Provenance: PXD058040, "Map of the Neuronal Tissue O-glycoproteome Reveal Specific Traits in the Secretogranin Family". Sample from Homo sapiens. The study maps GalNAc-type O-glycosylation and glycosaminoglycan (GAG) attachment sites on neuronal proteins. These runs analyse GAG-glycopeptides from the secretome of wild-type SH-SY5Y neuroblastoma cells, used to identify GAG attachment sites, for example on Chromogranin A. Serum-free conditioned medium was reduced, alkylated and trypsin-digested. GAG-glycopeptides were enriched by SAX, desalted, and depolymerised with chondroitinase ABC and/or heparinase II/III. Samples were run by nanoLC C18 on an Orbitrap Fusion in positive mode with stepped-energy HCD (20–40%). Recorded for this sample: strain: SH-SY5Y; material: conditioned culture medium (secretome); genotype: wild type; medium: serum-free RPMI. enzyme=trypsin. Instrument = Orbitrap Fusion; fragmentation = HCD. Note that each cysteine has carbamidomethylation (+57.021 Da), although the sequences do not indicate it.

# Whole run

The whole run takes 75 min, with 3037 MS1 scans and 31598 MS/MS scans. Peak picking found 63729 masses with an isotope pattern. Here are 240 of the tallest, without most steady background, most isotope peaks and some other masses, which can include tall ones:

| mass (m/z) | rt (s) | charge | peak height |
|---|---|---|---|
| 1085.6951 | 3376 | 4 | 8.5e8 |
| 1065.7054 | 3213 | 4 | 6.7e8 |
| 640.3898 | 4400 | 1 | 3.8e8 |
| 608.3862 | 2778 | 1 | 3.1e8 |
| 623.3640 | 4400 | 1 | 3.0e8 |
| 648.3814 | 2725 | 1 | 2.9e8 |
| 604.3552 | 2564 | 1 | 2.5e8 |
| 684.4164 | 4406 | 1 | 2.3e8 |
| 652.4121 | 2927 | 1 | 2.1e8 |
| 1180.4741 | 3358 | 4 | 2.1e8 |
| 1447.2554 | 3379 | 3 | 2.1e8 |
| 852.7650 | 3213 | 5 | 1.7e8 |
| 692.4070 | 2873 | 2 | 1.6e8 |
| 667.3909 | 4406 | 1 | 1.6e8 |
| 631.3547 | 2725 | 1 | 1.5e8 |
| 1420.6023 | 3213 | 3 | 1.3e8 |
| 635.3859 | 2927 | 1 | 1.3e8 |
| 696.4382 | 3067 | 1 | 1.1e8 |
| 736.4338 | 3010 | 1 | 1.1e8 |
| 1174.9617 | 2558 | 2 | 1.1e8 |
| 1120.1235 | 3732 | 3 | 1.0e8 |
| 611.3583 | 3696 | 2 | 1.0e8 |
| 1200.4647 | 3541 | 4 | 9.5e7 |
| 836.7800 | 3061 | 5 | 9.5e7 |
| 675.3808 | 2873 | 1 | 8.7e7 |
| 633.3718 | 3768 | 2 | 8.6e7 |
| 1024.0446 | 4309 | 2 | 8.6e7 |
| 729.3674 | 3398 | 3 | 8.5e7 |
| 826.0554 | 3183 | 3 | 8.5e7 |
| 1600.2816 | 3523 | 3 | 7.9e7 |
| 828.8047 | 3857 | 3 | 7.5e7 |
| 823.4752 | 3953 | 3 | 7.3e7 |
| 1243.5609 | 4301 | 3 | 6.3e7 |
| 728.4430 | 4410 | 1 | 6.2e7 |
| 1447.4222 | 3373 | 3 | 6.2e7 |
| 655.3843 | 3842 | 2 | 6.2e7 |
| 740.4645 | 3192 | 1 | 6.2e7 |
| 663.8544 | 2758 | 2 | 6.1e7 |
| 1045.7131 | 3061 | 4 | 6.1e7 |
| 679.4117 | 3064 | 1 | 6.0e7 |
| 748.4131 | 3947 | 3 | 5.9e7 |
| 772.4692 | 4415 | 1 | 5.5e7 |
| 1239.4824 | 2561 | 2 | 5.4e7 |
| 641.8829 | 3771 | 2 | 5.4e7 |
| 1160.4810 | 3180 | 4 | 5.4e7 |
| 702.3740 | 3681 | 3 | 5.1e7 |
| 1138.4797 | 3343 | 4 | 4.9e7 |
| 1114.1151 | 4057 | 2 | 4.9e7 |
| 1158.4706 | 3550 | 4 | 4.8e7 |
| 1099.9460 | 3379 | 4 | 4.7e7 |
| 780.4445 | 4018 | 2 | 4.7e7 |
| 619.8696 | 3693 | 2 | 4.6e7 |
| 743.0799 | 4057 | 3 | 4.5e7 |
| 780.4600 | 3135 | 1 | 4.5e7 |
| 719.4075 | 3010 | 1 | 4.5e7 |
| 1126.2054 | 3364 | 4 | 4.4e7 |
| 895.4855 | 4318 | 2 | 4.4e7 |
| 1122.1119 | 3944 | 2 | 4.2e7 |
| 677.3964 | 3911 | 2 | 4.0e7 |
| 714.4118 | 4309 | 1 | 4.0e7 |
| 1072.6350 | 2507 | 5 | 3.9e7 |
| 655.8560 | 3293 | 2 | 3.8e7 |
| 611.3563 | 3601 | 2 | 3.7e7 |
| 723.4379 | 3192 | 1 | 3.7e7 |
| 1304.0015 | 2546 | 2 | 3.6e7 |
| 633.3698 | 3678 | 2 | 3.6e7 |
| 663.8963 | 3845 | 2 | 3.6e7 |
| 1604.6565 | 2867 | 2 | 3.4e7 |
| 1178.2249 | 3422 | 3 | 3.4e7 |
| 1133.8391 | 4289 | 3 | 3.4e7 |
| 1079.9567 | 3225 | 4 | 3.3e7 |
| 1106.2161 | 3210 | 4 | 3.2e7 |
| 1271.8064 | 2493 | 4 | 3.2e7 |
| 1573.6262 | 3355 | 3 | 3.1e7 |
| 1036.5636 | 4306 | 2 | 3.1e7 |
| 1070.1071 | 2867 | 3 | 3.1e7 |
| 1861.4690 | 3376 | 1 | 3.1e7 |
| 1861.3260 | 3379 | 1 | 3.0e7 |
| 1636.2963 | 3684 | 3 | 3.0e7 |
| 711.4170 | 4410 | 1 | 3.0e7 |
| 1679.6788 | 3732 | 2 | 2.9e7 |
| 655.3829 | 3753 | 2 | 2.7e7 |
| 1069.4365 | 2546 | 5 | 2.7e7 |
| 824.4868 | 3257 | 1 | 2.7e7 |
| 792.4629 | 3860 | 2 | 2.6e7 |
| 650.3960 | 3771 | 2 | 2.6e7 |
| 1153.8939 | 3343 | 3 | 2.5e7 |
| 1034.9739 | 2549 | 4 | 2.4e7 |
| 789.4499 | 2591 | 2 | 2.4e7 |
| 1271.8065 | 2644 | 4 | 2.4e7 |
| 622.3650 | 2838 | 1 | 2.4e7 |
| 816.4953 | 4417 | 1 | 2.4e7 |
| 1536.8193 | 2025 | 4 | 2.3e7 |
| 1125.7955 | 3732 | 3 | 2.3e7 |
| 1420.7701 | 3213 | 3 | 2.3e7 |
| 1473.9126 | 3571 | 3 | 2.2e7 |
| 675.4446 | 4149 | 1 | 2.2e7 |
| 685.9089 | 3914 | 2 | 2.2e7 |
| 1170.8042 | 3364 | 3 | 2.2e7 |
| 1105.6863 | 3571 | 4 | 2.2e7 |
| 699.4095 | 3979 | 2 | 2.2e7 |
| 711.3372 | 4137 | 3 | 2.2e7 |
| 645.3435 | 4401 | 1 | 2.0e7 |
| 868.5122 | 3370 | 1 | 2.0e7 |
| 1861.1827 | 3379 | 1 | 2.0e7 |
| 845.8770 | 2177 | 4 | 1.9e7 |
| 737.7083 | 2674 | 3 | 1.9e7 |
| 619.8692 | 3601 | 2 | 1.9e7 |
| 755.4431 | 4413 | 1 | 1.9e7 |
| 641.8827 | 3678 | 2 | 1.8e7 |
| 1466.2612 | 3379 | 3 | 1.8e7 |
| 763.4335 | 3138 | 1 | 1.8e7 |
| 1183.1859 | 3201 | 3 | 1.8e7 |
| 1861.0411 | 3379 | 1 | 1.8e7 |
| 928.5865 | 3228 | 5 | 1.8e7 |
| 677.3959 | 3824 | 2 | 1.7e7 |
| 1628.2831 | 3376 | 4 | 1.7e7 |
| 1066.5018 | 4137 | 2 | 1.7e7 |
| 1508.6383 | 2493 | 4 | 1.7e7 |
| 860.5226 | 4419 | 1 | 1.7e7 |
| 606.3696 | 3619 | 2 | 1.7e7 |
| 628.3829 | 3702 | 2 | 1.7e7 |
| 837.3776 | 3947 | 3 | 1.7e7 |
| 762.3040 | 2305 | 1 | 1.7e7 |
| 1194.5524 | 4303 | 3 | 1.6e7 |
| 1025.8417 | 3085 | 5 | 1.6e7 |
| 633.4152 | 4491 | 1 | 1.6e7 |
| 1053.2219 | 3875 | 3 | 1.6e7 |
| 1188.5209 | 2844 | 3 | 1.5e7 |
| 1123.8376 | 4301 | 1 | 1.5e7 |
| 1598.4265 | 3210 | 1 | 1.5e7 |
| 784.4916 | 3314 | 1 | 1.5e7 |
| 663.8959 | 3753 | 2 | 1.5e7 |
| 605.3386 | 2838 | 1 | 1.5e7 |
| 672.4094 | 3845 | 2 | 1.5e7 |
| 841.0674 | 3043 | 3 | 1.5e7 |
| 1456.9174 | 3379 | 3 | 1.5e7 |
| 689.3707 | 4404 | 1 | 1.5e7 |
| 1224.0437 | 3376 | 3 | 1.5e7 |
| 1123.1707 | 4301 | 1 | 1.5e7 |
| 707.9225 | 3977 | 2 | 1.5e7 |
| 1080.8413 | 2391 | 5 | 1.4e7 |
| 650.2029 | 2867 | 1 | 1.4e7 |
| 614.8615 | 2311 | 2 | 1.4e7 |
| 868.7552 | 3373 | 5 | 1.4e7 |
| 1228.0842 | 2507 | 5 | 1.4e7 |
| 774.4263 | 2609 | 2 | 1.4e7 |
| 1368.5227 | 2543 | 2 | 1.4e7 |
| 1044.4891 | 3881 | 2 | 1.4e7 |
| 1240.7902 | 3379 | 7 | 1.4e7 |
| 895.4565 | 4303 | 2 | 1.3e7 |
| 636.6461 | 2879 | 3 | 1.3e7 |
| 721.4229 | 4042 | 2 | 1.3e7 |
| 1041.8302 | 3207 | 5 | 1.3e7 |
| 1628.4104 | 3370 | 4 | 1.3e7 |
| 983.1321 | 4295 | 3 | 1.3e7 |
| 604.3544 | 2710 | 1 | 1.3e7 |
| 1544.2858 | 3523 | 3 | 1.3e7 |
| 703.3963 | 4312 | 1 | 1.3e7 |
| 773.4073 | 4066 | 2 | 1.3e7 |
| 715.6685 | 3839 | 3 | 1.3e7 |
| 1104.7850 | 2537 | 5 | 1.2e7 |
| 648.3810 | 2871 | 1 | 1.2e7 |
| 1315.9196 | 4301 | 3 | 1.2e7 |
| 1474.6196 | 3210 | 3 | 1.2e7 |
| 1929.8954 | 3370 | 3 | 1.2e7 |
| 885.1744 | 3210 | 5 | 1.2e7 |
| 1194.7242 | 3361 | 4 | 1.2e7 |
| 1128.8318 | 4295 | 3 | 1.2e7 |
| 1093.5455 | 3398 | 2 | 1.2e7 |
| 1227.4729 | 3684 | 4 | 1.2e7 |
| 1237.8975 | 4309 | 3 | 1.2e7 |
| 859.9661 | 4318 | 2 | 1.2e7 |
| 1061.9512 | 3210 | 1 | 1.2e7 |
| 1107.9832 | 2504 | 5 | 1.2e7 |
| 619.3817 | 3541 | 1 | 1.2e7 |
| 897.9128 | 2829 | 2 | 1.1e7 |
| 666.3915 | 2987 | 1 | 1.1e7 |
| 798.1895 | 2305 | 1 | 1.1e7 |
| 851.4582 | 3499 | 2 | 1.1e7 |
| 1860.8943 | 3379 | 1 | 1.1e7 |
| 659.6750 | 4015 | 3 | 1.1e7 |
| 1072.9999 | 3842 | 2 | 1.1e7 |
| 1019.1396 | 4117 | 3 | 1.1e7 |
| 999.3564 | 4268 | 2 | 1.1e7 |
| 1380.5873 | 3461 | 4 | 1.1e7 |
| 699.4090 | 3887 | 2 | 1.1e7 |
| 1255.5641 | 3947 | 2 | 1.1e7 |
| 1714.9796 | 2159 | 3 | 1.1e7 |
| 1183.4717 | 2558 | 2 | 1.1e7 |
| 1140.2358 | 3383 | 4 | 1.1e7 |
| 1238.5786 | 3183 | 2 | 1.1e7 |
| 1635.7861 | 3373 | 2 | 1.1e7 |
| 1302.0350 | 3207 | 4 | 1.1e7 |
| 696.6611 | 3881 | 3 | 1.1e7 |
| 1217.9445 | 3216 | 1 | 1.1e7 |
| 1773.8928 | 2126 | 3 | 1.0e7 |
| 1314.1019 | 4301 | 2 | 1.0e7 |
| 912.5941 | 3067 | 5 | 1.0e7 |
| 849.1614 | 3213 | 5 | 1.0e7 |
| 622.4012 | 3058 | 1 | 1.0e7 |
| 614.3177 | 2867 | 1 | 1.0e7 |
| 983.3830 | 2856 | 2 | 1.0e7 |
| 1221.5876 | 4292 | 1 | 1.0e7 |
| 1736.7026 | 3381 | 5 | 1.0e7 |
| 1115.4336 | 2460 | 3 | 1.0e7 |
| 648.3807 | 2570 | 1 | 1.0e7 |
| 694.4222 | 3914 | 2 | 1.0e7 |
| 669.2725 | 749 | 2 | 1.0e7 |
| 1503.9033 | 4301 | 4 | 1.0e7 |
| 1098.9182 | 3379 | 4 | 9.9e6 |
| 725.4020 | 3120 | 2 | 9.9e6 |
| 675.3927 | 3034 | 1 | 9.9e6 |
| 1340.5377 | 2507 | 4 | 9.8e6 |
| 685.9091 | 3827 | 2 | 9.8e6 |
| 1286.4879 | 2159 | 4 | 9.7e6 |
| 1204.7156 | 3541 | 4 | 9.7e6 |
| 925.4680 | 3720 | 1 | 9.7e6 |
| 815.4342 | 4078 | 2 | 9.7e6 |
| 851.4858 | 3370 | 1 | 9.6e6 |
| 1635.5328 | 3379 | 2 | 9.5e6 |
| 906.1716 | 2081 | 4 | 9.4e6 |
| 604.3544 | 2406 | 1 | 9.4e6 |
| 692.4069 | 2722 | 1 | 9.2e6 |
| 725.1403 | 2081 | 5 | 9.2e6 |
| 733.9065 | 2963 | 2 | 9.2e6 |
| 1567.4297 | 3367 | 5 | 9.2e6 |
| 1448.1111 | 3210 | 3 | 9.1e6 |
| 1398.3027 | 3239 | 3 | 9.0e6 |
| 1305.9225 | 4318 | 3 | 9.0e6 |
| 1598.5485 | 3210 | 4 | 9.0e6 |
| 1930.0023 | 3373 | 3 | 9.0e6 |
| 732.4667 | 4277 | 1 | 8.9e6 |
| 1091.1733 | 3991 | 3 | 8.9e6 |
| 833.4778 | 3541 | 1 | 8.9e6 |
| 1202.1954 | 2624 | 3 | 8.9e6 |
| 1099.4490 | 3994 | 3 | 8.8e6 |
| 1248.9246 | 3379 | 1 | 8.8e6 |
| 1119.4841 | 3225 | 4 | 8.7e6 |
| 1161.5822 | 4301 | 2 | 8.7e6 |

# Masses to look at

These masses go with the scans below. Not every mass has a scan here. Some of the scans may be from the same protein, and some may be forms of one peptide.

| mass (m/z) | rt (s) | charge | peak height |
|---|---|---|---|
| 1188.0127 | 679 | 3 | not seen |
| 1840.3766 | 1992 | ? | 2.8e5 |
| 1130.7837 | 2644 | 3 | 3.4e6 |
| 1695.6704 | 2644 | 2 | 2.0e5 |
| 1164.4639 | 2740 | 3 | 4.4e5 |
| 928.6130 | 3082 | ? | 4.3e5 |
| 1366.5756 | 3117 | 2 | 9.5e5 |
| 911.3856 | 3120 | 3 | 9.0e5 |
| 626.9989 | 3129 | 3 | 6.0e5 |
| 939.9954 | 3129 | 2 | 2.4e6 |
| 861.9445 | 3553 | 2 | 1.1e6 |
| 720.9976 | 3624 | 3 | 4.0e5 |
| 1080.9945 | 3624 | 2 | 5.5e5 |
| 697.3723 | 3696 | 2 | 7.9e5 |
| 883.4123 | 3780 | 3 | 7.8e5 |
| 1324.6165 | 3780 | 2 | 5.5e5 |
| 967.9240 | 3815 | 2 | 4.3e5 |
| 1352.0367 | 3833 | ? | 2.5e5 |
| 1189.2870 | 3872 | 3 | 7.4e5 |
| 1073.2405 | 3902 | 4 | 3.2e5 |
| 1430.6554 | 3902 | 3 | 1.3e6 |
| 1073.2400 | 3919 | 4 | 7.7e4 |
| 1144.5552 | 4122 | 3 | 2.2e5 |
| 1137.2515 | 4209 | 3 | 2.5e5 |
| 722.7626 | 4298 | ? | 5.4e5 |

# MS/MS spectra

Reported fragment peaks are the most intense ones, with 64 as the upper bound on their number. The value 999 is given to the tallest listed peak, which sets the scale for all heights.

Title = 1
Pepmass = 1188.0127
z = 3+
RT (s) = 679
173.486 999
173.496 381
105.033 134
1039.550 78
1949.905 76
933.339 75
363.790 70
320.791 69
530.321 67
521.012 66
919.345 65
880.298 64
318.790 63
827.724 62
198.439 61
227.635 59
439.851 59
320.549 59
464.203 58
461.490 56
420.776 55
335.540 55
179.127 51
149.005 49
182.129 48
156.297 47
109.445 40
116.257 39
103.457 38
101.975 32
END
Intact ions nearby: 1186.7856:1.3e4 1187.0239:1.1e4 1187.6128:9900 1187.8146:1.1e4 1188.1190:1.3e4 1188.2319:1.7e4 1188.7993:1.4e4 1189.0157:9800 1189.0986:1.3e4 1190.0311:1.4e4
Call: unknown

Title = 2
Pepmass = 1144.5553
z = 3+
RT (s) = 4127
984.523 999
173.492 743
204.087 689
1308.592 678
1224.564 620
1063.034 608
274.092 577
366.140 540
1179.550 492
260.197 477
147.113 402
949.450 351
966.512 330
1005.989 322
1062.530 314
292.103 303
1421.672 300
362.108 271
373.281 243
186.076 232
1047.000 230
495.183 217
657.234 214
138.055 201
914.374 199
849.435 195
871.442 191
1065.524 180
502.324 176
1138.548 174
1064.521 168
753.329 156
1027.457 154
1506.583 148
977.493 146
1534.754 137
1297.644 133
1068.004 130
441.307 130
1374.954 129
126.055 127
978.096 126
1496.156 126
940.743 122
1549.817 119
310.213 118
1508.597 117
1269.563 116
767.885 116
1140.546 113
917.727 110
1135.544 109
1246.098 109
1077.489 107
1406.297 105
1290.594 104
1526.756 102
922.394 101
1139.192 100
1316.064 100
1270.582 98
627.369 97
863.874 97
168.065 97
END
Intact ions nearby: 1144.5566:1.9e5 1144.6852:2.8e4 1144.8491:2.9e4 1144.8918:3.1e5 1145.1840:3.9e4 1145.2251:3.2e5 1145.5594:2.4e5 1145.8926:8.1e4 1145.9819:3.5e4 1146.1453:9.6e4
Call: LTIIGEEDLPSEEVDQELIEDSQW[Dioxidation]EEILK (90%)
Marked peaks: 147.11 is y1; 260.20 is y2; 310.21 is b3-H2O; 373.28 is y3; 441.31 is b4; 502.32 is y4; 627.37 is b6; 767.89 is y12++; 849.44 is y6; 871.44 is b8; 966.51 is b9-H2O; 977.49 is y7; 984.52 is b9; 1064.52 is y8; 1065.52 is y8 isotope; 1068.00 is y17++; 1138.55 is precursor-H2O+++; 1179.55 is y9; 1224.56 is y20++; 1290.59 is y10-H2O; 1297.64 is b12; 1308.59 is y10; 1421.67 is y11; 1534.75 is y12

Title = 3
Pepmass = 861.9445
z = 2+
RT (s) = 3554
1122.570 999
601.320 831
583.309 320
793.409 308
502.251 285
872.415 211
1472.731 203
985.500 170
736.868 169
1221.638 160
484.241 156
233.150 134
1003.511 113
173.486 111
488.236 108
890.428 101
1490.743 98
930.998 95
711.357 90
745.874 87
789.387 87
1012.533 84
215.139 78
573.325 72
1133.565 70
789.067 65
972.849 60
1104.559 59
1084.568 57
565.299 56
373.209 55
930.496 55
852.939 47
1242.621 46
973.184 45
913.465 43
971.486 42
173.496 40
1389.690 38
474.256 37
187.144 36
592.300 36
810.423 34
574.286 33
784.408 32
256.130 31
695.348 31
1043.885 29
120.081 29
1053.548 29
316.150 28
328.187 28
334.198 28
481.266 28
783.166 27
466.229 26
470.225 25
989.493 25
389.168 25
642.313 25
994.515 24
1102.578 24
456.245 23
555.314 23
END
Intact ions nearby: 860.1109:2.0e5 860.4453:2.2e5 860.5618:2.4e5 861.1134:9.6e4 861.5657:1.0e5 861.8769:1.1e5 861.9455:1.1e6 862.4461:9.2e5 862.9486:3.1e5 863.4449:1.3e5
Call: LDSSVVPNTVTEFTIT (99%)
Marked peaks: 120.08 is F immonium; 215.14 is y2-H2O; 233.15 is y2; 316.15 is b3; 334.20 is y3; 373.21 is int(SSVV); 389.17 is int(DSSV); 474.26 is a5; 481.27 is y4; 484.24 is b5-H2O; 502.25 is b5; 573.33 is a6; 583.31 is b6-H2O; 592.30 is y5-H2O; 601.32 is b6; 642.31 is int(PNTVTE); 711.36 is y6; 810.42 is y7; 852.94 is precursor-H2O++; 913.47 is b9; 994.52 is b10-H2O; 1012.53 is b10; 1104.56 is y10-H2O; 1122.57 is y10; 1221.64 is y11; 1242.62 is b12; 1389.69 is b13; 1472.73 is b14-H2O; 1490.74 is b14

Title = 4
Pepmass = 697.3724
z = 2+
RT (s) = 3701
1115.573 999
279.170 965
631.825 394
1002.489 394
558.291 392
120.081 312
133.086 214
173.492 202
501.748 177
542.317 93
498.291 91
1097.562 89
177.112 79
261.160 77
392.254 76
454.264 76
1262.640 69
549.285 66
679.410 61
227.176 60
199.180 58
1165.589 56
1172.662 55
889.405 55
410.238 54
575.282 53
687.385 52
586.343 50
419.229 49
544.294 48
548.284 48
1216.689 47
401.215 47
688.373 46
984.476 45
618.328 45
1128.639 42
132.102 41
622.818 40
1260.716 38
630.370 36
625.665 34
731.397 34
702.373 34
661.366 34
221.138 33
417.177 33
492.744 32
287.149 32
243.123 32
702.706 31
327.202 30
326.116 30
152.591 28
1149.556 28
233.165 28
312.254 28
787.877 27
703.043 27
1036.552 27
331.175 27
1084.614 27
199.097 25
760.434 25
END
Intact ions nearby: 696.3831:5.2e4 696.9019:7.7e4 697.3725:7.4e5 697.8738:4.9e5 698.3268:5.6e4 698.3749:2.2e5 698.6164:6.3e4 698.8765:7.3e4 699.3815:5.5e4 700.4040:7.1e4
Call: EFTRPEEIIFL (70%)
Marked peaks: 120.08 is F immonium; 132.10 is y1; 199.18 is int(II-CO); 227.18 is int(II); 261.16 is y2-H2O; 279.17 is y2; 392.25 is y3; 492.74 is b8-H2O++; 501.75 is b8++; 549.29 is b9-H2O++; 558.29 is b9++; 622.82 is b10-H2O++; 631.83 is b10++; 688.37 is precursor-H2O++; 889.41 is b7; 984.48 is b8-H2O; 1002.49 is b8; 1097.56 is b9-H2O; 1115.57 is b9; 1262.64 is b10

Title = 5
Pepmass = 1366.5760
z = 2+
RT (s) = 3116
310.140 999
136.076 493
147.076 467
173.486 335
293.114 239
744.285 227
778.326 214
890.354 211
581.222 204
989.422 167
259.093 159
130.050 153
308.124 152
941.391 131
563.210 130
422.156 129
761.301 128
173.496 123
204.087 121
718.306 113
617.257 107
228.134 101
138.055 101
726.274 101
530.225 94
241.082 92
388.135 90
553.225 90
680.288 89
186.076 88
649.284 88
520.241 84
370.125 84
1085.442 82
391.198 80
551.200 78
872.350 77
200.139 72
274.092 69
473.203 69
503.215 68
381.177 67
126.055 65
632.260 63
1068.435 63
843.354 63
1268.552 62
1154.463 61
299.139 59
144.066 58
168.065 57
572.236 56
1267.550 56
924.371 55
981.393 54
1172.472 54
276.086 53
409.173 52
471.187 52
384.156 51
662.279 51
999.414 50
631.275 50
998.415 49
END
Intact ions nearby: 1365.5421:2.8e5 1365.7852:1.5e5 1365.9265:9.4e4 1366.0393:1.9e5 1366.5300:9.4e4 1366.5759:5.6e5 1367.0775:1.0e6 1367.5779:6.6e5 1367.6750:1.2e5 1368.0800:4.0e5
Call: QVYEEEYGSSLEDDVVGDTSGYYQ (99%)
Marked peaks: 130.05 is y1-NH3; 136.08 is Y immonium; 147.08 is y1; 200.14 is a2; 228.13 is b2; 241.08 is int(EE-H2O); 259.09 is int(EE); 293.11 is y2-NH3; 308.12 is int(YGS); 310.14 is y2; 370.13 is int(EEE-H2O); 384.16 is int(GYY); 388.14 is int(EEE); 391.20 is b3; 409.17 is int(TSGY); 422.16 is int(YEE); 471.19 is int(SGYY); 473.20 is y3; 503.22 is b4-NH3; 520.24 is b4; 530.23 is y4; 551.20 is int(YEEE); 617.26 is y5; 631.28 is b5-H2O; 632.26 is b5-NH3; 649.28 is b5; 718.31 is y6; 761.30 is b6-NH3; 778.33 is b6; 872.35 is y8-H2O; 890.35 is y8; 924.37 is b7-NH3; 941.39 is b7; 981.39 is b8-NH3; 989.42 is y9; 998.42 is b8; 999.41 is b8 isotope; 1085.44 is b9; 1154.46 is b10-H2O; 1172.47 is b10; 1267.55 is b11-H2O; 1268.55 is b11-H2O isotope

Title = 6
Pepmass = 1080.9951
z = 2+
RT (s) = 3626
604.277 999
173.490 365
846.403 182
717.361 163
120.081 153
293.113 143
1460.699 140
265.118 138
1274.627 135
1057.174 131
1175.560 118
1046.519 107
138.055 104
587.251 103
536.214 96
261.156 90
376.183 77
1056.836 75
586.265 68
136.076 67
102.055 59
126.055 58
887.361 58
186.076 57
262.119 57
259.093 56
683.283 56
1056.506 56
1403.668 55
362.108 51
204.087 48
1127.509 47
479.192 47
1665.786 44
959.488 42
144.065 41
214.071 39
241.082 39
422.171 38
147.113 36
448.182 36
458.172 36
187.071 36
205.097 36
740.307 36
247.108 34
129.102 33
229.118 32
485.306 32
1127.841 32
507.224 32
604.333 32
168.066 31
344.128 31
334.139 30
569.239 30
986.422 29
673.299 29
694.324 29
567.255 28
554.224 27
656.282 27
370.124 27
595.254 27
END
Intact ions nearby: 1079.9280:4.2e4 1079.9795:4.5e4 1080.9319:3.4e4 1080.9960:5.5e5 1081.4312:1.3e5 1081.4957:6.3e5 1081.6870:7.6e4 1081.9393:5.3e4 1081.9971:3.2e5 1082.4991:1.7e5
Call: EYFGGFGEVESIELPMDNK (99%)
Marked peaks: 102.06 is a1; 120.08 is F immonium; 129.10 is y1-H2O; 136.08 is Y immonium; 147.11 is y1; 187.07 is int(GE); 205.10 is int(FG); 229.12 is int(EV); 261.16 is y2; 262.12 is int(FGG); 265.12 is a2; 293.11 is b2; 334.14 is int(FGE); 344.13 is int(PMD); 376.18 is y3; 422.17 is b3-H2O; 458.17 is int(PMDN); 479.19 is b4-H2O; 507.22 is y4; 536.21 is b5-H2O; 554.22 is b5; 586.27 is y5-H2O; 587.25 is y5-NH3; 604.28 is y5; 683.28 is b6-H2O; 717.36 is y6; 740.31 is b7-H2O; 846.40 is y7; 887.36 is b8; 959.49 is y8; 986.42 is b9; 1046.52 is y9; 1175.56 is y10; 1274.63 is y11; 1403.67 is y12; 1460.70 is y13

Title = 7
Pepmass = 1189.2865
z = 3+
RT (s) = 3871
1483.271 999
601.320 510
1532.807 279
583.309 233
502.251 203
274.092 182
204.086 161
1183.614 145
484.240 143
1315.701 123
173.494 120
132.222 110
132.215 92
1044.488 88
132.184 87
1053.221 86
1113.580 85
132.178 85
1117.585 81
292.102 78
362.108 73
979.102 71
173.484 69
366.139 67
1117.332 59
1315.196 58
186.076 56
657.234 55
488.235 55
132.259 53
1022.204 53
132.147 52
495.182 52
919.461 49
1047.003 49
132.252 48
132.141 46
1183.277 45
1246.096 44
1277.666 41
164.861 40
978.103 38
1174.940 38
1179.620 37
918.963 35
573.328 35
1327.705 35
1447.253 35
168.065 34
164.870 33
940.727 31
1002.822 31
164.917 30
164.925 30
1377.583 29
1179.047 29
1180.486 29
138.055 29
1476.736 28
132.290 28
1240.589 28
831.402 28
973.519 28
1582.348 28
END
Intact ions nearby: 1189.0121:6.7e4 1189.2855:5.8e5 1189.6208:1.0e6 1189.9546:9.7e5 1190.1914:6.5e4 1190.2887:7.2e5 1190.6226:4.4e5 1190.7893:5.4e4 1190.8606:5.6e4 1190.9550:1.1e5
Call: LDSSVVPNTVTEFTITRLNPATEYEISLNSVR (60%)
Marked peaks: 484.24 is b5-H2O; 502.25 is b5; 573.33 is a6; 583.31 is b6-H2O; 601.32 is b6; 1113.58 is b11; 1183.28 is precursor-H2O+++; 1183.61 is precursor-NH3+++; 1277.67 is y22++; 1483.27 is y26++; 1532.81 is y27++; 1582.35 is y28++

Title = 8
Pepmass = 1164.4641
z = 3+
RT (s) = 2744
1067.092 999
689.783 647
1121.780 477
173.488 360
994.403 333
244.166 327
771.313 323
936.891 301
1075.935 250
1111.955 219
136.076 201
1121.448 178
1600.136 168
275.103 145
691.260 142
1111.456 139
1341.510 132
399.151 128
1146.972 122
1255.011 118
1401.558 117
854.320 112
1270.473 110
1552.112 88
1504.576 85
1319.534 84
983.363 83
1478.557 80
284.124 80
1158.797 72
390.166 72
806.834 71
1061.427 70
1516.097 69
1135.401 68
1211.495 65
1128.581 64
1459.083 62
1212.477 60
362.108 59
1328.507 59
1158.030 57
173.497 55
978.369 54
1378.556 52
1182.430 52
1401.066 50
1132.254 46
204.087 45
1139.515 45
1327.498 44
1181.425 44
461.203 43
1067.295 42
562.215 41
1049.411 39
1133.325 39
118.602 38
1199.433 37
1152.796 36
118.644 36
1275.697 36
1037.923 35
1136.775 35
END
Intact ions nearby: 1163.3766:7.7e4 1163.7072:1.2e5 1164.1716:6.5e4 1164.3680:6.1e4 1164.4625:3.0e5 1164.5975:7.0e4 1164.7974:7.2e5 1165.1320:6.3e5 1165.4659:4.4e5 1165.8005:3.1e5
Call: [Acetyl]-SYPADDYESEAAYDPYAYPSDYDM[Oxidation]HTGDPK (99%)
Marked peaks: 136.08 is Y immonium; 244.17 is y2; 275.10 is b2-H2O; 284.12 is int(PAD); 390.17 is b3; 399.15 is int(PADD); 461.20 is b4; 562.22 is int(PADDY); 689.78 is y12++; 691.26 is b6; 771.31 is y13++; 806.83 is y14++; 854.32 is b7; 936.89 is y16++; 983.36 is b8; 994.40 is y17++; 1061.43 is y9-H2O; 1067.09 is y28+++; 1075.94 is y18++; 1111.46 is y19++; 1111.96 is y19++ isotope; 1121.45 is y29+++; 1121.78 is y29+++ isotope; 1146.97 is y20++; 1181.43 is b10-H2O; 1182.43 is b10-H2O isotope; 1199.43 is b10; 1211.50 is y21++; 1255.01 is y22++; 1270.47 is b11; 1319.53 is y23++; 1341.51 is b12; 1378.56 is y12; 1401.07 is y24++; 1401.56 is y24++ isotope; 1504.58 is b13; 1516.10 is y26++; 1600.14 is y28++

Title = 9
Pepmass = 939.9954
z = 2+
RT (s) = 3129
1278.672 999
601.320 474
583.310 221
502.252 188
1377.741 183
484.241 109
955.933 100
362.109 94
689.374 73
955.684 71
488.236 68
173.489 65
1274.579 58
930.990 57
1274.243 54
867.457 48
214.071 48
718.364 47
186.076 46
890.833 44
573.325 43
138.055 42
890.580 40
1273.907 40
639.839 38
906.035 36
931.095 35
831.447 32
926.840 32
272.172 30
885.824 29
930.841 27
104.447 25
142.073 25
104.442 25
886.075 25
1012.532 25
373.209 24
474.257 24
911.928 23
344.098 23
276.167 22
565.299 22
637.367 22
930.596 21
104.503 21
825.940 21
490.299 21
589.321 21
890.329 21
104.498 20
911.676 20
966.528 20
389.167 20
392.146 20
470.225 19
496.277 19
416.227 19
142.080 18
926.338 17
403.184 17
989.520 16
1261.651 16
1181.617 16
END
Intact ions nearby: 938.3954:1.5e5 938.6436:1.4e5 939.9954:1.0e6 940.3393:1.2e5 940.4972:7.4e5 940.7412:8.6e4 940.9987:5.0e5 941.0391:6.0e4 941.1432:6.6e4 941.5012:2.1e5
Compared with scan 3, the neutral mass is about 156.10 Da heavier. Recurring here: that scan's b5, b6 and b10. Moved by the same mass: that scan's y3 to 490.30 (y4 here), y4 to 637.37 (y5 here), y6 to 867.46 (y7 here), y7 to 966.53 (y8 here), y10 to 1278.67 (y11 here).
Call: LDSSVVPNTVTEFTITR (99%)
Marked peaks: 276.17 is y2; 373.21 is int(SSVV); 389.17 is int(DSSV); 403.18 is b4; 474.26 is a5; 484.24 is b5-H2O; 490.30 is y4; 502.25 is b5; 573.33 is a6; 583.31 is b6-H2O; 601.32 is b6; 637.37 is y5; 639.84 is y11++; 689.37 is y12++; 825.94 is y15++; 867.46 is y7; 930.99 is precursor-H2O++; 966.53 is y8; 1012.53 is b10; 1181.62 is y10; 1261.65 is y11-NH3; 1278.67 is y11; 1377.74 is y12

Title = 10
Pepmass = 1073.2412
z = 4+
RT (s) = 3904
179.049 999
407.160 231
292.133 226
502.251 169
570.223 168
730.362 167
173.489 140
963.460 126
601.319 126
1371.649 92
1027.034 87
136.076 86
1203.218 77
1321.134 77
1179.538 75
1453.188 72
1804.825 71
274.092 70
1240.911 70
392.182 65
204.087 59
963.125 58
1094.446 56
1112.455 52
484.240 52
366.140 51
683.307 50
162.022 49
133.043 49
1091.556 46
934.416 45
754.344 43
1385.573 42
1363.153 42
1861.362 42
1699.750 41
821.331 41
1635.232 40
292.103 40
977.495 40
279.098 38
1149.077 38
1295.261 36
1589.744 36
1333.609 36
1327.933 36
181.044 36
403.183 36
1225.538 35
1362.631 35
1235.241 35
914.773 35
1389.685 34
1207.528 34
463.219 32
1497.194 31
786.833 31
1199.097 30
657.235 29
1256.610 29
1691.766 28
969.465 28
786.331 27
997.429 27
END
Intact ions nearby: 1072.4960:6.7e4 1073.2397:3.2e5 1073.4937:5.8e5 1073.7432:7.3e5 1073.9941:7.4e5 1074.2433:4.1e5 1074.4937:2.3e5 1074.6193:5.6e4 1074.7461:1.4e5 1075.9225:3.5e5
Call: VSDTVVEPYNATLSVHQLVENTDETYCIDNEALYDIC (99%)
Marked peaks: 133.04 is C(cam) immonium; 136.08 is Y immonium; 179.05 is y1; 279.10 is int(YD); 292.13 is y2; 392.18 is int(LYD); 403.18 is b4; 407.16 is y3; 463.22 is int(ALYD); 484.24 is b5-H2O; 502.25 is b5; 570.22 is y4; 601.32 is b6; 683.31 is y5; 730.36 is b7; 754.34 is y6; 977.50 is b18++; 997.43 is y8; 1027.03 is b19++; 1091.56 is b20++; 1094.45 is y9-H2O; 1112.46 is y9; 1199.10 is b22++; 1207.53 is y10-H2O; 1225.54 is y10; 1256.61 is b23++; 1321.13 is b24++; 1363.15 is b25-NH3++; 1371.65 is b25++; 1385.57 is y11; 1389.69 is b13; 1453.19 is b26++; 1589.74 is b28++

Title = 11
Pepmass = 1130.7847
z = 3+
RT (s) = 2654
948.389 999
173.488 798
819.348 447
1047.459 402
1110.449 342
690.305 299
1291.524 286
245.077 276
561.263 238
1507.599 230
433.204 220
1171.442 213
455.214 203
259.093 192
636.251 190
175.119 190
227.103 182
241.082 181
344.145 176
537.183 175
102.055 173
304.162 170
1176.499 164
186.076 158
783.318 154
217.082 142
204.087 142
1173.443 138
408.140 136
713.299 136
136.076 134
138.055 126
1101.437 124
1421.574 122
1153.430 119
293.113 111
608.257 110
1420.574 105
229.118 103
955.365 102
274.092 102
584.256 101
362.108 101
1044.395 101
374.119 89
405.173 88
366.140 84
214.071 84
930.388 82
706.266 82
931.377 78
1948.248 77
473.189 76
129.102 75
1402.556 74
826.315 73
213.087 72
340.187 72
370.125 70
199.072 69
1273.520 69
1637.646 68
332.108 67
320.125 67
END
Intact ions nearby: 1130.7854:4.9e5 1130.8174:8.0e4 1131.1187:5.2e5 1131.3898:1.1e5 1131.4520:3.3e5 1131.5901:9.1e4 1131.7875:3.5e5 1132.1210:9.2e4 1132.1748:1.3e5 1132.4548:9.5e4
Call: YEDEVFGDSEPELDEESEDEVEEEQEER (99%)
Marked peaks: 102.06 is E immonium; 136.08 is Y immonium; 175.12 is y1; 199.07 is int(SE-H2O); 217.08 is int(SE); 227.10 is int(EP); 229.12 is int(EV); 241.08 is int(EE-H2O); 245.08 is int(ED); 259.09 is int(EE); 293.11 is b2; 304.16 is y2; 320.13 is int(FGD); 332.11 is int(DSE); 340.19 is int(PEL); 344.15 is int(DEV); 374.12 is int(EDE); 408.14 is b3; 433.20 is y3; 455.21 is int(PELD); 473.19 is int(EDEV); 537.18 is b4; 561.26 is y4; 584.26 is int(PELDE); 608.26 is a5; 636.25 is b5; 690.31 is y5; 713.30 is int(PELDEE); 783.32 is b6; 819.35 is y6; 930.39 is y7-H2O; 948.39 is y7; 955.37 is b8; 1047.46 is y8; 1101.44 is y18-H2O++; 1110.45 is y18++; 1153.43 is b10-H2O; 1171.44 is b10; 1176.50 is y9; 1273.52 is y10-H2O; 1291.52 is y10; 1402.56 is y11-H2O; 1420.57 is y11; 1421.57 is y11 isotope; 1507.60 is y12

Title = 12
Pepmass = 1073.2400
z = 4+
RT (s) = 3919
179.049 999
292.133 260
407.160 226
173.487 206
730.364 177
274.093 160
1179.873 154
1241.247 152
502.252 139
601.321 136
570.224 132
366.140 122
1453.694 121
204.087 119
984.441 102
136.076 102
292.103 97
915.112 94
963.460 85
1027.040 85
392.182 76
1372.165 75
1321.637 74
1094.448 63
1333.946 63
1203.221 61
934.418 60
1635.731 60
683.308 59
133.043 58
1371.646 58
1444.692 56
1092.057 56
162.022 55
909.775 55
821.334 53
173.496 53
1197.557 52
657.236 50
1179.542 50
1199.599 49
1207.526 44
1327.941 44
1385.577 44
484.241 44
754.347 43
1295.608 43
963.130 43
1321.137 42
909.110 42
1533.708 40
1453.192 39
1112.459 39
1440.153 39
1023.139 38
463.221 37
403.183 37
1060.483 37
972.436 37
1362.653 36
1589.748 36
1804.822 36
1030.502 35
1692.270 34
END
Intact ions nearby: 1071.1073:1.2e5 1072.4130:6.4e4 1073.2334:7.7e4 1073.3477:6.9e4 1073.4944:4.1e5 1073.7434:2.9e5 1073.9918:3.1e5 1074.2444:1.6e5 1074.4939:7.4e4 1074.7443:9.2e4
Same precursor as scan 10 and at about the same time. Shared peaks include that scan's y1, y2, y3, y4, y5, y6, y9 and y11.
Call: VSDTVVEPYNATLSVHQLVENTDETYCIDNEALYDIC (90%)
Marked peaks: 133.04 is C(cam) immonium; 136.08 is Y immonium; 179.05 is y1; 292.13 is y2; 392.18 is int(LYD); 403.18 is b4; 407.16 is y3; 463.22 is int(ALYD); 484.24 is b5-H2O; 502.25 is b5; 570.22 is y4; 601.32 is b6; 683.31 is y5; 730.36 is b7; 754.35 is y6; 1027.04 is b19++; 1094.45 is y9-H2O; 1112.46 is y9; 1207.53 is y10-H2O; 1321.14 is b24++; 1321.64 is b24++ isotope; 1362.65 is b25-H2O++; 1385.58 is y11; 1444.69 is b26-NH3++; 1453.19 is b26++; 1453.69 is b26++ isotope; 1589.75 is b28++

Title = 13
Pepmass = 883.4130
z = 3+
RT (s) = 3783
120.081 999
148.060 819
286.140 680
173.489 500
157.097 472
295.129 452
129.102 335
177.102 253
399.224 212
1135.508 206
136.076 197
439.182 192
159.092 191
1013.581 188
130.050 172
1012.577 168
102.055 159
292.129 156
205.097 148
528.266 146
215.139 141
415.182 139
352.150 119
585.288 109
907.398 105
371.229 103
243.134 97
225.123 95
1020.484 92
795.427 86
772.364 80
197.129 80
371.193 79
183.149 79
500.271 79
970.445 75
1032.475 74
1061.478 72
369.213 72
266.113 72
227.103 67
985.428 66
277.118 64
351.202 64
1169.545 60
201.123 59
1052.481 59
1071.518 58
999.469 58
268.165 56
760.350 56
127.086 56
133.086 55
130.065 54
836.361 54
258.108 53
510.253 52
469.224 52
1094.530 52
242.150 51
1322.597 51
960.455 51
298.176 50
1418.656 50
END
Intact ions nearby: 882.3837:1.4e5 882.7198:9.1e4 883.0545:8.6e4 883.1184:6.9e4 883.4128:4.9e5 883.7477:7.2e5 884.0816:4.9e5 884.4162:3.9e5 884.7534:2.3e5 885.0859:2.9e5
Call: GVEIEGPLSTETNWDIAHM[Oxidation]ISGFE (98%)
Marked peaks: 102.06 is E immonium; 120.08 is F immonium; 129.10 is a2; 130.05 is y1-H2O; 148.06 is y1; 157.10 is b2; 159.09 is W immonium; 177.10 is int(GF-CO); 201.12 is int(LS); 205.10 is int(GF); 215.14 is int(EI-CO); 225.12 is int(EI-H2O); 243.13 is int(EI); 268.17 is int(GPL); 277.12 is y2-H2O; 286.14 is b3; 292.13 is int(SGF); 295.13 is y2; 298.18 is int(PLS); 352.15 is y3; 371.23 is a4; 399.22 is b4; 439.18 is y4; 469.22 is int(IAHM[Oxidation]); 500.27 is a5; 510.25 is b5-H2O; 528.27 is b5; 585.29 is b6; 772.36 is y7-CH4SO; 795.43 is b8; 836.36 is y7; 907.40 is y8; 1020.48 is y9; 1032.48 is y18++; 1071.52 is y10-CH4SO; 1094.53 is b11-H2O; 1135.51 is y10

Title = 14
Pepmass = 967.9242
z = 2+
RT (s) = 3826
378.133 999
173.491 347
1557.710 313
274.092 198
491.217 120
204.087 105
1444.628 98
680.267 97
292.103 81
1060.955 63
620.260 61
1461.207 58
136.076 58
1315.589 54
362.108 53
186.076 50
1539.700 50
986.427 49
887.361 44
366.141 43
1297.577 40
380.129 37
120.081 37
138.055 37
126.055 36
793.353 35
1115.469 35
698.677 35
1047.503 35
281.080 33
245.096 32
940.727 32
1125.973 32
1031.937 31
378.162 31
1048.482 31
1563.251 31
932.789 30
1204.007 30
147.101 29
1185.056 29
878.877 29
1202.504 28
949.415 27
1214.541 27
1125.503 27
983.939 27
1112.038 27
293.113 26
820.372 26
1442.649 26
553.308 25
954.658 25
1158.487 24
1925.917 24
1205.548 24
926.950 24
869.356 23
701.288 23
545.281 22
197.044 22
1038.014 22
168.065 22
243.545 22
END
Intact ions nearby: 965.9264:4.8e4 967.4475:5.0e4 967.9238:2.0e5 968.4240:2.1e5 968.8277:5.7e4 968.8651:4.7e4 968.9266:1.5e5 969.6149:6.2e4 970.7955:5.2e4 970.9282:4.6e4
Relative to scan 6, the neutral mass is about 226.14 Da lighter. The peaks in common include scan 6's b2, b8 and b9. Shifted by that mass: scan 6's y4 to 281.08 (y2 here), y5 to 378.13 (y3 here), y6 to 491.22 (y4 here), y7 to 620.26 (y5 here), y9 to 820.37 (y7 here).
Call: EYFGGFGEVESIELPM[Oxidation]D (99%)
Marked peaks: 120.08 is F immonium; 136.08 is Y immonium; 245.10 is int(PM[Oxidation]); 281.08 is y2; 293.11 is b2; 378.13 is y3; 491.22 is y4; 620.26 is y5; 701.29 is b6; 820.37 is y7; 887.36 is b8; 949.42 is y8; 986.43 is b9; 1048.48 is y9; 1115.47 is b10; 1202.50 is b11; 1297.58 is b12-H2O; 1315.59 is b12; 1444.63 is b13; 1539.70 is b14-H2O; 1557.71 is b14

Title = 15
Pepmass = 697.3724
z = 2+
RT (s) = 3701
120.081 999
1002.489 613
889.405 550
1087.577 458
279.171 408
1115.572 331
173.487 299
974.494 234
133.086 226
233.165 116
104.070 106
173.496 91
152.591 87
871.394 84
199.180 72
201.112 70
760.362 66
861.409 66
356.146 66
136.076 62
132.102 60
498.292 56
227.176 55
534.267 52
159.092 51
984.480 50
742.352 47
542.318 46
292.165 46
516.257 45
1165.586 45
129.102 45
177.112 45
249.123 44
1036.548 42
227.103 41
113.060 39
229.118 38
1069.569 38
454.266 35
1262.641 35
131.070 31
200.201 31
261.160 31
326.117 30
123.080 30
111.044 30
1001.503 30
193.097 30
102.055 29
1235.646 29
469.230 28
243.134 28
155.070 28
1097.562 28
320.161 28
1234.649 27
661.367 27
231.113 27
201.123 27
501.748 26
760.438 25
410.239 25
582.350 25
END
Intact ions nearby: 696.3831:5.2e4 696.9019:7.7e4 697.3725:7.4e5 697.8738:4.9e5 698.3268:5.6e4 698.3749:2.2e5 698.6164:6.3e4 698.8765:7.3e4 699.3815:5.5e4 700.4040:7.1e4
Call: EFTRPEEIIFL (99%)
Marked peaks: 102.06 is a1; 120.08 is F immonium; 132.10 is y1; 199.18 is int(II-CO); 227.10 is int(PE); 227.18 is int(II); 243.13 is int(EI); 249.12 is a2; 261.16 is y2-H2O; 279.17 is y2; 356.15 is int(PEE); 469.23 is int(PEEI); 501.75 is b8++; 516.26 is b4-H2O; 534.27 is b4; 742.35 is b6-H2O; 760.36 is b6; 861.41 is a7; 871.39 is b7-H2O; 889.41 is b7; 974.49 is a8; 984.48 is b8-H2O; 1002.49 is b8; 1087.58 is a9; 1097.56 is b9-H2O; 1115.57 is b9; 1234.65 is a10; 1235.65 is a10 isotope; 1262.64 is b10

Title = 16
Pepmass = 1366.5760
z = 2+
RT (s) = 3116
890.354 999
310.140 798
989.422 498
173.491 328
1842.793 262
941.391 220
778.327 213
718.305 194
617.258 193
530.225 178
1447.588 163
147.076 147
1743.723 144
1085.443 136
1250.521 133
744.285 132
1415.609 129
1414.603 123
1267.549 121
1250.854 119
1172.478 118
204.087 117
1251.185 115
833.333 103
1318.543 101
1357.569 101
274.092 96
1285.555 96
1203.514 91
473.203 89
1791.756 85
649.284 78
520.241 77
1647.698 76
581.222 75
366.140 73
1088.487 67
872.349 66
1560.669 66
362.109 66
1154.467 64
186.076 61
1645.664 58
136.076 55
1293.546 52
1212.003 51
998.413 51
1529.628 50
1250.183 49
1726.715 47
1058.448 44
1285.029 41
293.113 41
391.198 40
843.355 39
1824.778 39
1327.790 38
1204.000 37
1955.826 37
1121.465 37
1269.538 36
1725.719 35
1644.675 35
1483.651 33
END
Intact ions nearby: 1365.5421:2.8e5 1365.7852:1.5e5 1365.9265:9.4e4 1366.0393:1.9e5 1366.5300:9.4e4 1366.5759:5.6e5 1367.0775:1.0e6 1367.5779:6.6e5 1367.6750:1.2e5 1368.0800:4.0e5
Same precursor as scan 5 and at about the same time. The peaks in common include that scan's y1, y2, y3, y4, y5, y6, y8 and y9.
Call: QVYEEEYGSSLEDDVVGDTSGYYQ (98%)
Marked peaks: 136.08 is Y immonium; 147.08 is y1; 293.11 is y2-NH3; 310.14 is y2; 391.20 is b3; 473.20 is y3; 520.24 is b4; 530.23 is y4; 617.26 is y5; 649.28 is b5; 718.31 is y6; 778.33 is b6; 833.33 is y7; 872.35 is y8-H2O; 890.35 is y8; 941.39 is b7; 989.42 is y9; 998.41 is b8; 1085.44 is b9; 1088.49 is y10; 1154.47 is b10-H2O; 1172.48 is b10; 1203.51 is y11; 1267.55 is b11-H2O; 1285.56 is b11; 1318.54 is y12; 1357.57 is precursor-H2O++; 1414.60 is b12; 1415.61 is b12 isotope; 1447.59 is y13; 1529.63 is b13; 1560.67 is y14; 1647.70 is y15; 1725.72 is b15-H2O; 1726.72 is b15-H2O isotope; 1743.72 is b15; 1791.76 is y17; 1824.78 is b16-H2O; 1842.79 is b16

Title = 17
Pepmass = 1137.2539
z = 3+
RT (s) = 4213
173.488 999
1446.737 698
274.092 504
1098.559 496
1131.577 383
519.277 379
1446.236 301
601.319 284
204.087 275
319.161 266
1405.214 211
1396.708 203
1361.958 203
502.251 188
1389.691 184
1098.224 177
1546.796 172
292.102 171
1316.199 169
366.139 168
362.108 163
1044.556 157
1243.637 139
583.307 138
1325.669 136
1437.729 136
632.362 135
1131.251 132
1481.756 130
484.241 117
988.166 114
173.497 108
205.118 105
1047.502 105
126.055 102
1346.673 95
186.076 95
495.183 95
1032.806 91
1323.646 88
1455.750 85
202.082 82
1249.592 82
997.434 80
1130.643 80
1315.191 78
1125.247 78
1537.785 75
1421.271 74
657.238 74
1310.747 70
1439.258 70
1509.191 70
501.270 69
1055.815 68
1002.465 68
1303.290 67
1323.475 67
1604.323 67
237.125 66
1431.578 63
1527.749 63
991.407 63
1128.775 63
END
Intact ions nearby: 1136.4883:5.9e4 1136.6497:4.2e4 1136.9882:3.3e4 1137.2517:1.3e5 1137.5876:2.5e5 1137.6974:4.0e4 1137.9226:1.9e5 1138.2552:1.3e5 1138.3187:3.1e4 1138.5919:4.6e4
Compared with scan 9, this peptide measures about 1530.76 Da heavier. Shared peaks include that scan's b5 and b6. Shifted by that mass, divided by the ion's charge: scan 9's y11++ to 1405.21 (y25++ here).
Call: LDSSVVPNTVTEFTITRLNPATEYEISLNSV (90%)
Marked peaks: 205.12 is y2; 319.16 is y3; 484.24 is b5-H2O; 501.27 is y5-H2O; 502.25 is b5; 519.28 is y5; 583.31 is b6-H2O; 601.32 is b6; 632.36 is y6; 1044.56 is b19++; 1131.25 is precursor-H2O+++; 1131.58 is precursor-NH3+++; 1243.64 is b23++; 1389.69 is b13; 1396.71 is y25-NH3++; 1405.21 is y25++; 1437.73 is b26-NH3++; 1446.24 is b26++; 1446.74 is b26++ isotope; 1537.79 is b28-NH3++

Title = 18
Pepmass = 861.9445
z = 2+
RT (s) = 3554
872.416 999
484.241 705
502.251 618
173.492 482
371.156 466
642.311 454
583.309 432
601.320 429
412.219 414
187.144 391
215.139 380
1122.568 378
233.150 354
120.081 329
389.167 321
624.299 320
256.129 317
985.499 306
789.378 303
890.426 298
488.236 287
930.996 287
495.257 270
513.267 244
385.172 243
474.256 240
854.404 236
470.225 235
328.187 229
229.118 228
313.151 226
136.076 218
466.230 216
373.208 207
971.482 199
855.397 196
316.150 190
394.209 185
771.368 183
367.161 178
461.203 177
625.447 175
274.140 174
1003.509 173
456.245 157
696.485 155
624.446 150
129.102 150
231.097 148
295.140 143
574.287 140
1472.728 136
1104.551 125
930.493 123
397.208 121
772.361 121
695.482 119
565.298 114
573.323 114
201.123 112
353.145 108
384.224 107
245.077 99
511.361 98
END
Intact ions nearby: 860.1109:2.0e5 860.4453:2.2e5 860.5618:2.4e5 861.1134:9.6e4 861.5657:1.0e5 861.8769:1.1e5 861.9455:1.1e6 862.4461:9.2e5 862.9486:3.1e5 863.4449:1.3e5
Same precursor as scan 3 and at about the same time. The peaks in common include that scan's b3, b5, b6, y2 and y10.
Call: LDSSVVPNTVTEFTIT (90%)
Marked peaks: 120.08 is F immonium; 201.12 is a2; 215.14 is y2-H2O; 229.12 is b2; 233.15 is y2; 256.13 is int(SSV-H2O); 274.14 is int(SSV); 295.14 is int(PNT-H2O); 313.15 is int(PNT); 316.15 is b3; 373.21 is int(SSVV); 385.17 is b4-H2O; 389.17 is int(DSSV); 412.22 is int(VPNT); 474.26 is a5; 484.24 is b5-H2O; 502.25 is b5; 513.27 is int(PNTVT); 573.32 is a6; 583.31 is b6-H2O; 601.32 is b6; 642.31 is int(PNTVTE); 1104.55 is y10-H2O; 1122.57 is y10; 1472.73 is b14-H2O

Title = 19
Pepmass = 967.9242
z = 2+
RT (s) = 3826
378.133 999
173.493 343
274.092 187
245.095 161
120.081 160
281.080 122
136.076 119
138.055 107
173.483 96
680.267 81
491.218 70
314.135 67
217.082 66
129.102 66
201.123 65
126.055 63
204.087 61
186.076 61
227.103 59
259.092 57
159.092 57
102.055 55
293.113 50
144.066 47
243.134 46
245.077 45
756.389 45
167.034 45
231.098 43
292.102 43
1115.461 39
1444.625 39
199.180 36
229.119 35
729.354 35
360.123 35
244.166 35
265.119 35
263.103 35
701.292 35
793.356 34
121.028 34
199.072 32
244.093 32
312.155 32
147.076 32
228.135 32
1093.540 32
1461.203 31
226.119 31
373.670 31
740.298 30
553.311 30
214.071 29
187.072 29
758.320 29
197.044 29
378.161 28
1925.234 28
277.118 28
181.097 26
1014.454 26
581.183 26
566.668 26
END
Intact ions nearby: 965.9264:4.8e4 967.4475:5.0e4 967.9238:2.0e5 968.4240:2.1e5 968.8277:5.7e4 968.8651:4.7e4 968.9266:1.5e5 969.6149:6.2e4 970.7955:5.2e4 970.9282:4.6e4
The same precursor as scan 14 and at about the same time. The peaks in common include that scan's b2, b6, b10, b13, y2, y3 and y4.
Call: EYFGGFGEVESIELPM[Oxidation]D (90%)
Marked peaks: 102.06 is a1; 120.08 is F immonium; 136.08 is Y immonium; 217.08 is y2-CH4SO; 265.12 is a2; 281.08 is y2; 293.11 is b2; 314.14 is y3-CH4SO; 360.12 is y3-H2O; 378.13 is y3; 491.22 is y4; 701.29 is b6; 740.30 is b7-H2O; 758.32 is b7; 1115.46 is b10; 1444.63 is b13

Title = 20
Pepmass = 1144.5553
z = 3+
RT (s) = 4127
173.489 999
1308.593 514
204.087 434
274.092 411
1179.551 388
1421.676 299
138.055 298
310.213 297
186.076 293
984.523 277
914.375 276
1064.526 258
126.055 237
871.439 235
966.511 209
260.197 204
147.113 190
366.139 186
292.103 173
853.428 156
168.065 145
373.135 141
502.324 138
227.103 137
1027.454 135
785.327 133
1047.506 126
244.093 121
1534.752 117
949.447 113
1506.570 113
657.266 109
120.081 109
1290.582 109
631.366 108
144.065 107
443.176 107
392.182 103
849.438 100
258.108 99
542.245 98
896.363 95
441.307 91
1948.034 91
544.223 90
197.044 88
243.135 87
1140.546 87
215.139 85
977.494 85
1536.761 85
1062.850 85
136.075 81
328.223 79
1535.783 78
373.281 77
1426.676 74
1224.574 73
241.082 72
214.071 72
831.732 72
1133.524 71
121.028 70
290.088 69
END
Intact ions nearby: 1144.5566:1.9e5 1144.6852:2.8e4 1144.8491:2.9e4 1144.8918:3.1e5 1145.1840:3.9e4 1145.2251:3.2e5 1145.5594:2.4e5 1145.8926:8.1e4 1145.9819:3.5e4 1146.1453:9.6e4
The same precursor as scan 2 and at about the same time. Shared peaks include scan 2's y6, y7, y8, y9, y10, y11, y12 and y20++.
Call: LTIIGEEDLPSEEVDQELIEDSQW[Dioxidation]EEILK (90%)
Marked peaks: 147.11 is y1; 215.14 is b2; 243.14 is int(EL); 244.09 is int(DQ); 258.11 is int(QE); 260.20 is y2; 310.21 is b3-H2O; 328.22 is b3; 373.14 is int(DQE); 373.28 is y3; 441.31 is b4; 443.18 is int(PSEE); 502.32 is y4; 542.25 is int(PSEEV); 631.37 is y5; 849.44 is y6; 853.43 is b8-H2O; 871.44 is b8; 966.51 is b9-H2O; 977.49 is y7; 984.52 is b9; 1047.51 is y8-NH3; 1064.53 is y8; 1179.55 is y9; 1224.57 is y20++; 1290.58 is y10-H2O; 1308.59 is y10; 1421.68 is y11; 1534.75 is y12

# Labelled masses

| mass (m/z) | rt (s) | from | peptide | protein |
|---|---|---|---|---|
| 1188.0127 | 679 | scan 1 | unassigned | - |
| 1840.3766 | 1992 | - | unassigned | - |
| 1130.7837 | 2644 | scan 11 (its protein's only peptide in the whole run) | YEDEVFGDSEPELDEESEDEVEEEQEER | G3BP2 (rests on one peptide) |
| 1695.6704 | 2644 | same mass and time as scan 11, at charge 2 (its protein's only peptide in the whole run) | YEDEVFGDSEPELDEESEDEVEEEQEER | G3BP2 (rests on one peptide) |
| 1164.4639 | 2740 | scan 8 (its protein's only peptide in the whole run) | [Acetyl]-SYPADDYESEAAYDPYAYPSDYDM[Oxidation]HTGDPK | EIF3L (rests on one peptide) |
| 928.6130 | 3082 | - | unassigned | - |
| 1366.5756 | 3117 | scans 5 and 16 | QVYEEEYGSSLEDDVVGDTSGYYQ | ANXA5 |
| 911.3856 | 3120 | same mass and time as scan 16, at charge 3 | QVYEEEYGSSLEDDVVGDTSGYYQ | ANXA5 |
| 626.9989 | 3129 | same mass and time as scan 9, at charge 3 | LDSSVVPNTVTEFTITR | TNR |
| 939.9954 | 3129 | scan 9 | LDSSVVPNTVTEFTITR | TNR |
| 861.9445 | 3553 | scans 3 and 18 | LDSSVVPNTVTEFTIT | TNR |
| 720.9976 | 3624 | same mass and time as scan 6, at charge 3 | EYFGGFGEVESIELPMDNK | HNRNPD |
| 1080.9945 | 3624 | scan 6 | EYFGGFGEVESIELPMDNK | HNRNPD |
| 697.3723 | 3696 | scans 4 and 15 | EFTRPEEIIFL | FBLN1 |
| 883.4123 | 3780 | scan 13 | GVEIEGPLSTETNWDIAHM[Oxidation]ISGFE | PSMB4 |
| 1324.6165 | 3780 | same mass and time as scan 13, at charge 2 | GVEIEGPLSTETNWDIAHM[Oxidation]ISGFE | PSMB4 |
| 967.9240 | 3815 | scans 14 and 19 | EYFGGFGEVESIELPM[Oxidation]D | HNRNPD |
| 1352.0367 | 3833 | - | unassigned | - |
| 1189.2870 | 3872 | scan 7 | LDSSVVPNTVTEFTITRLNPATEYEISLNSVR (uncertain) | TNR, if the peptide is right |
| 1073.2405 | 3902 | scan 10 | VSDTVVEPYNATLSVHQLVENTDETYCIDNEALYDIC | TUBB (or a close relative) |
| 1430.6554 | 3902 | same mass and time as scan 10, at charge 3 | VSDTVVEPYNATLSVHQLVENTDETYCIDNEALYDIC | TUBB (or a close relative) |
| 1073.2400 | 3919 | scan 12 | VSDTVVEPYNATLSVHQLVENTDETYCIDNEALYDIC | TUBB (or a close relative) |
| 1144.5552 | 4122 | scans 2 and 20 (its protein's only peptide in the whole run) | LTIIGEEDLPSEEVDQELIEDSQW[Dioxidation]EEILK | BPNT1 (rests on one peptide) |
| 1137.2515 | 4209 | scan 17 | LDSSVVPNTVTEFTITRLNPATEYEISLNSV | TNR |
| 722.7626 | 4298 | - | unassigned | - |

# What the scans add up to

- Scans 3, 9, 17 and 18: 3 peptides of Tenascin-R (TNR, Q92752). These scans cover residues 906-936 of its 1358 residues. Scan 7 may belong here too.
- Scans 6, 14 and 19: 2 peptides of Heterogeneous nuclear ribonucleoprotein D0 (HNRNPD, Q14103). These scans cover residues 200-218 of its 355 residues.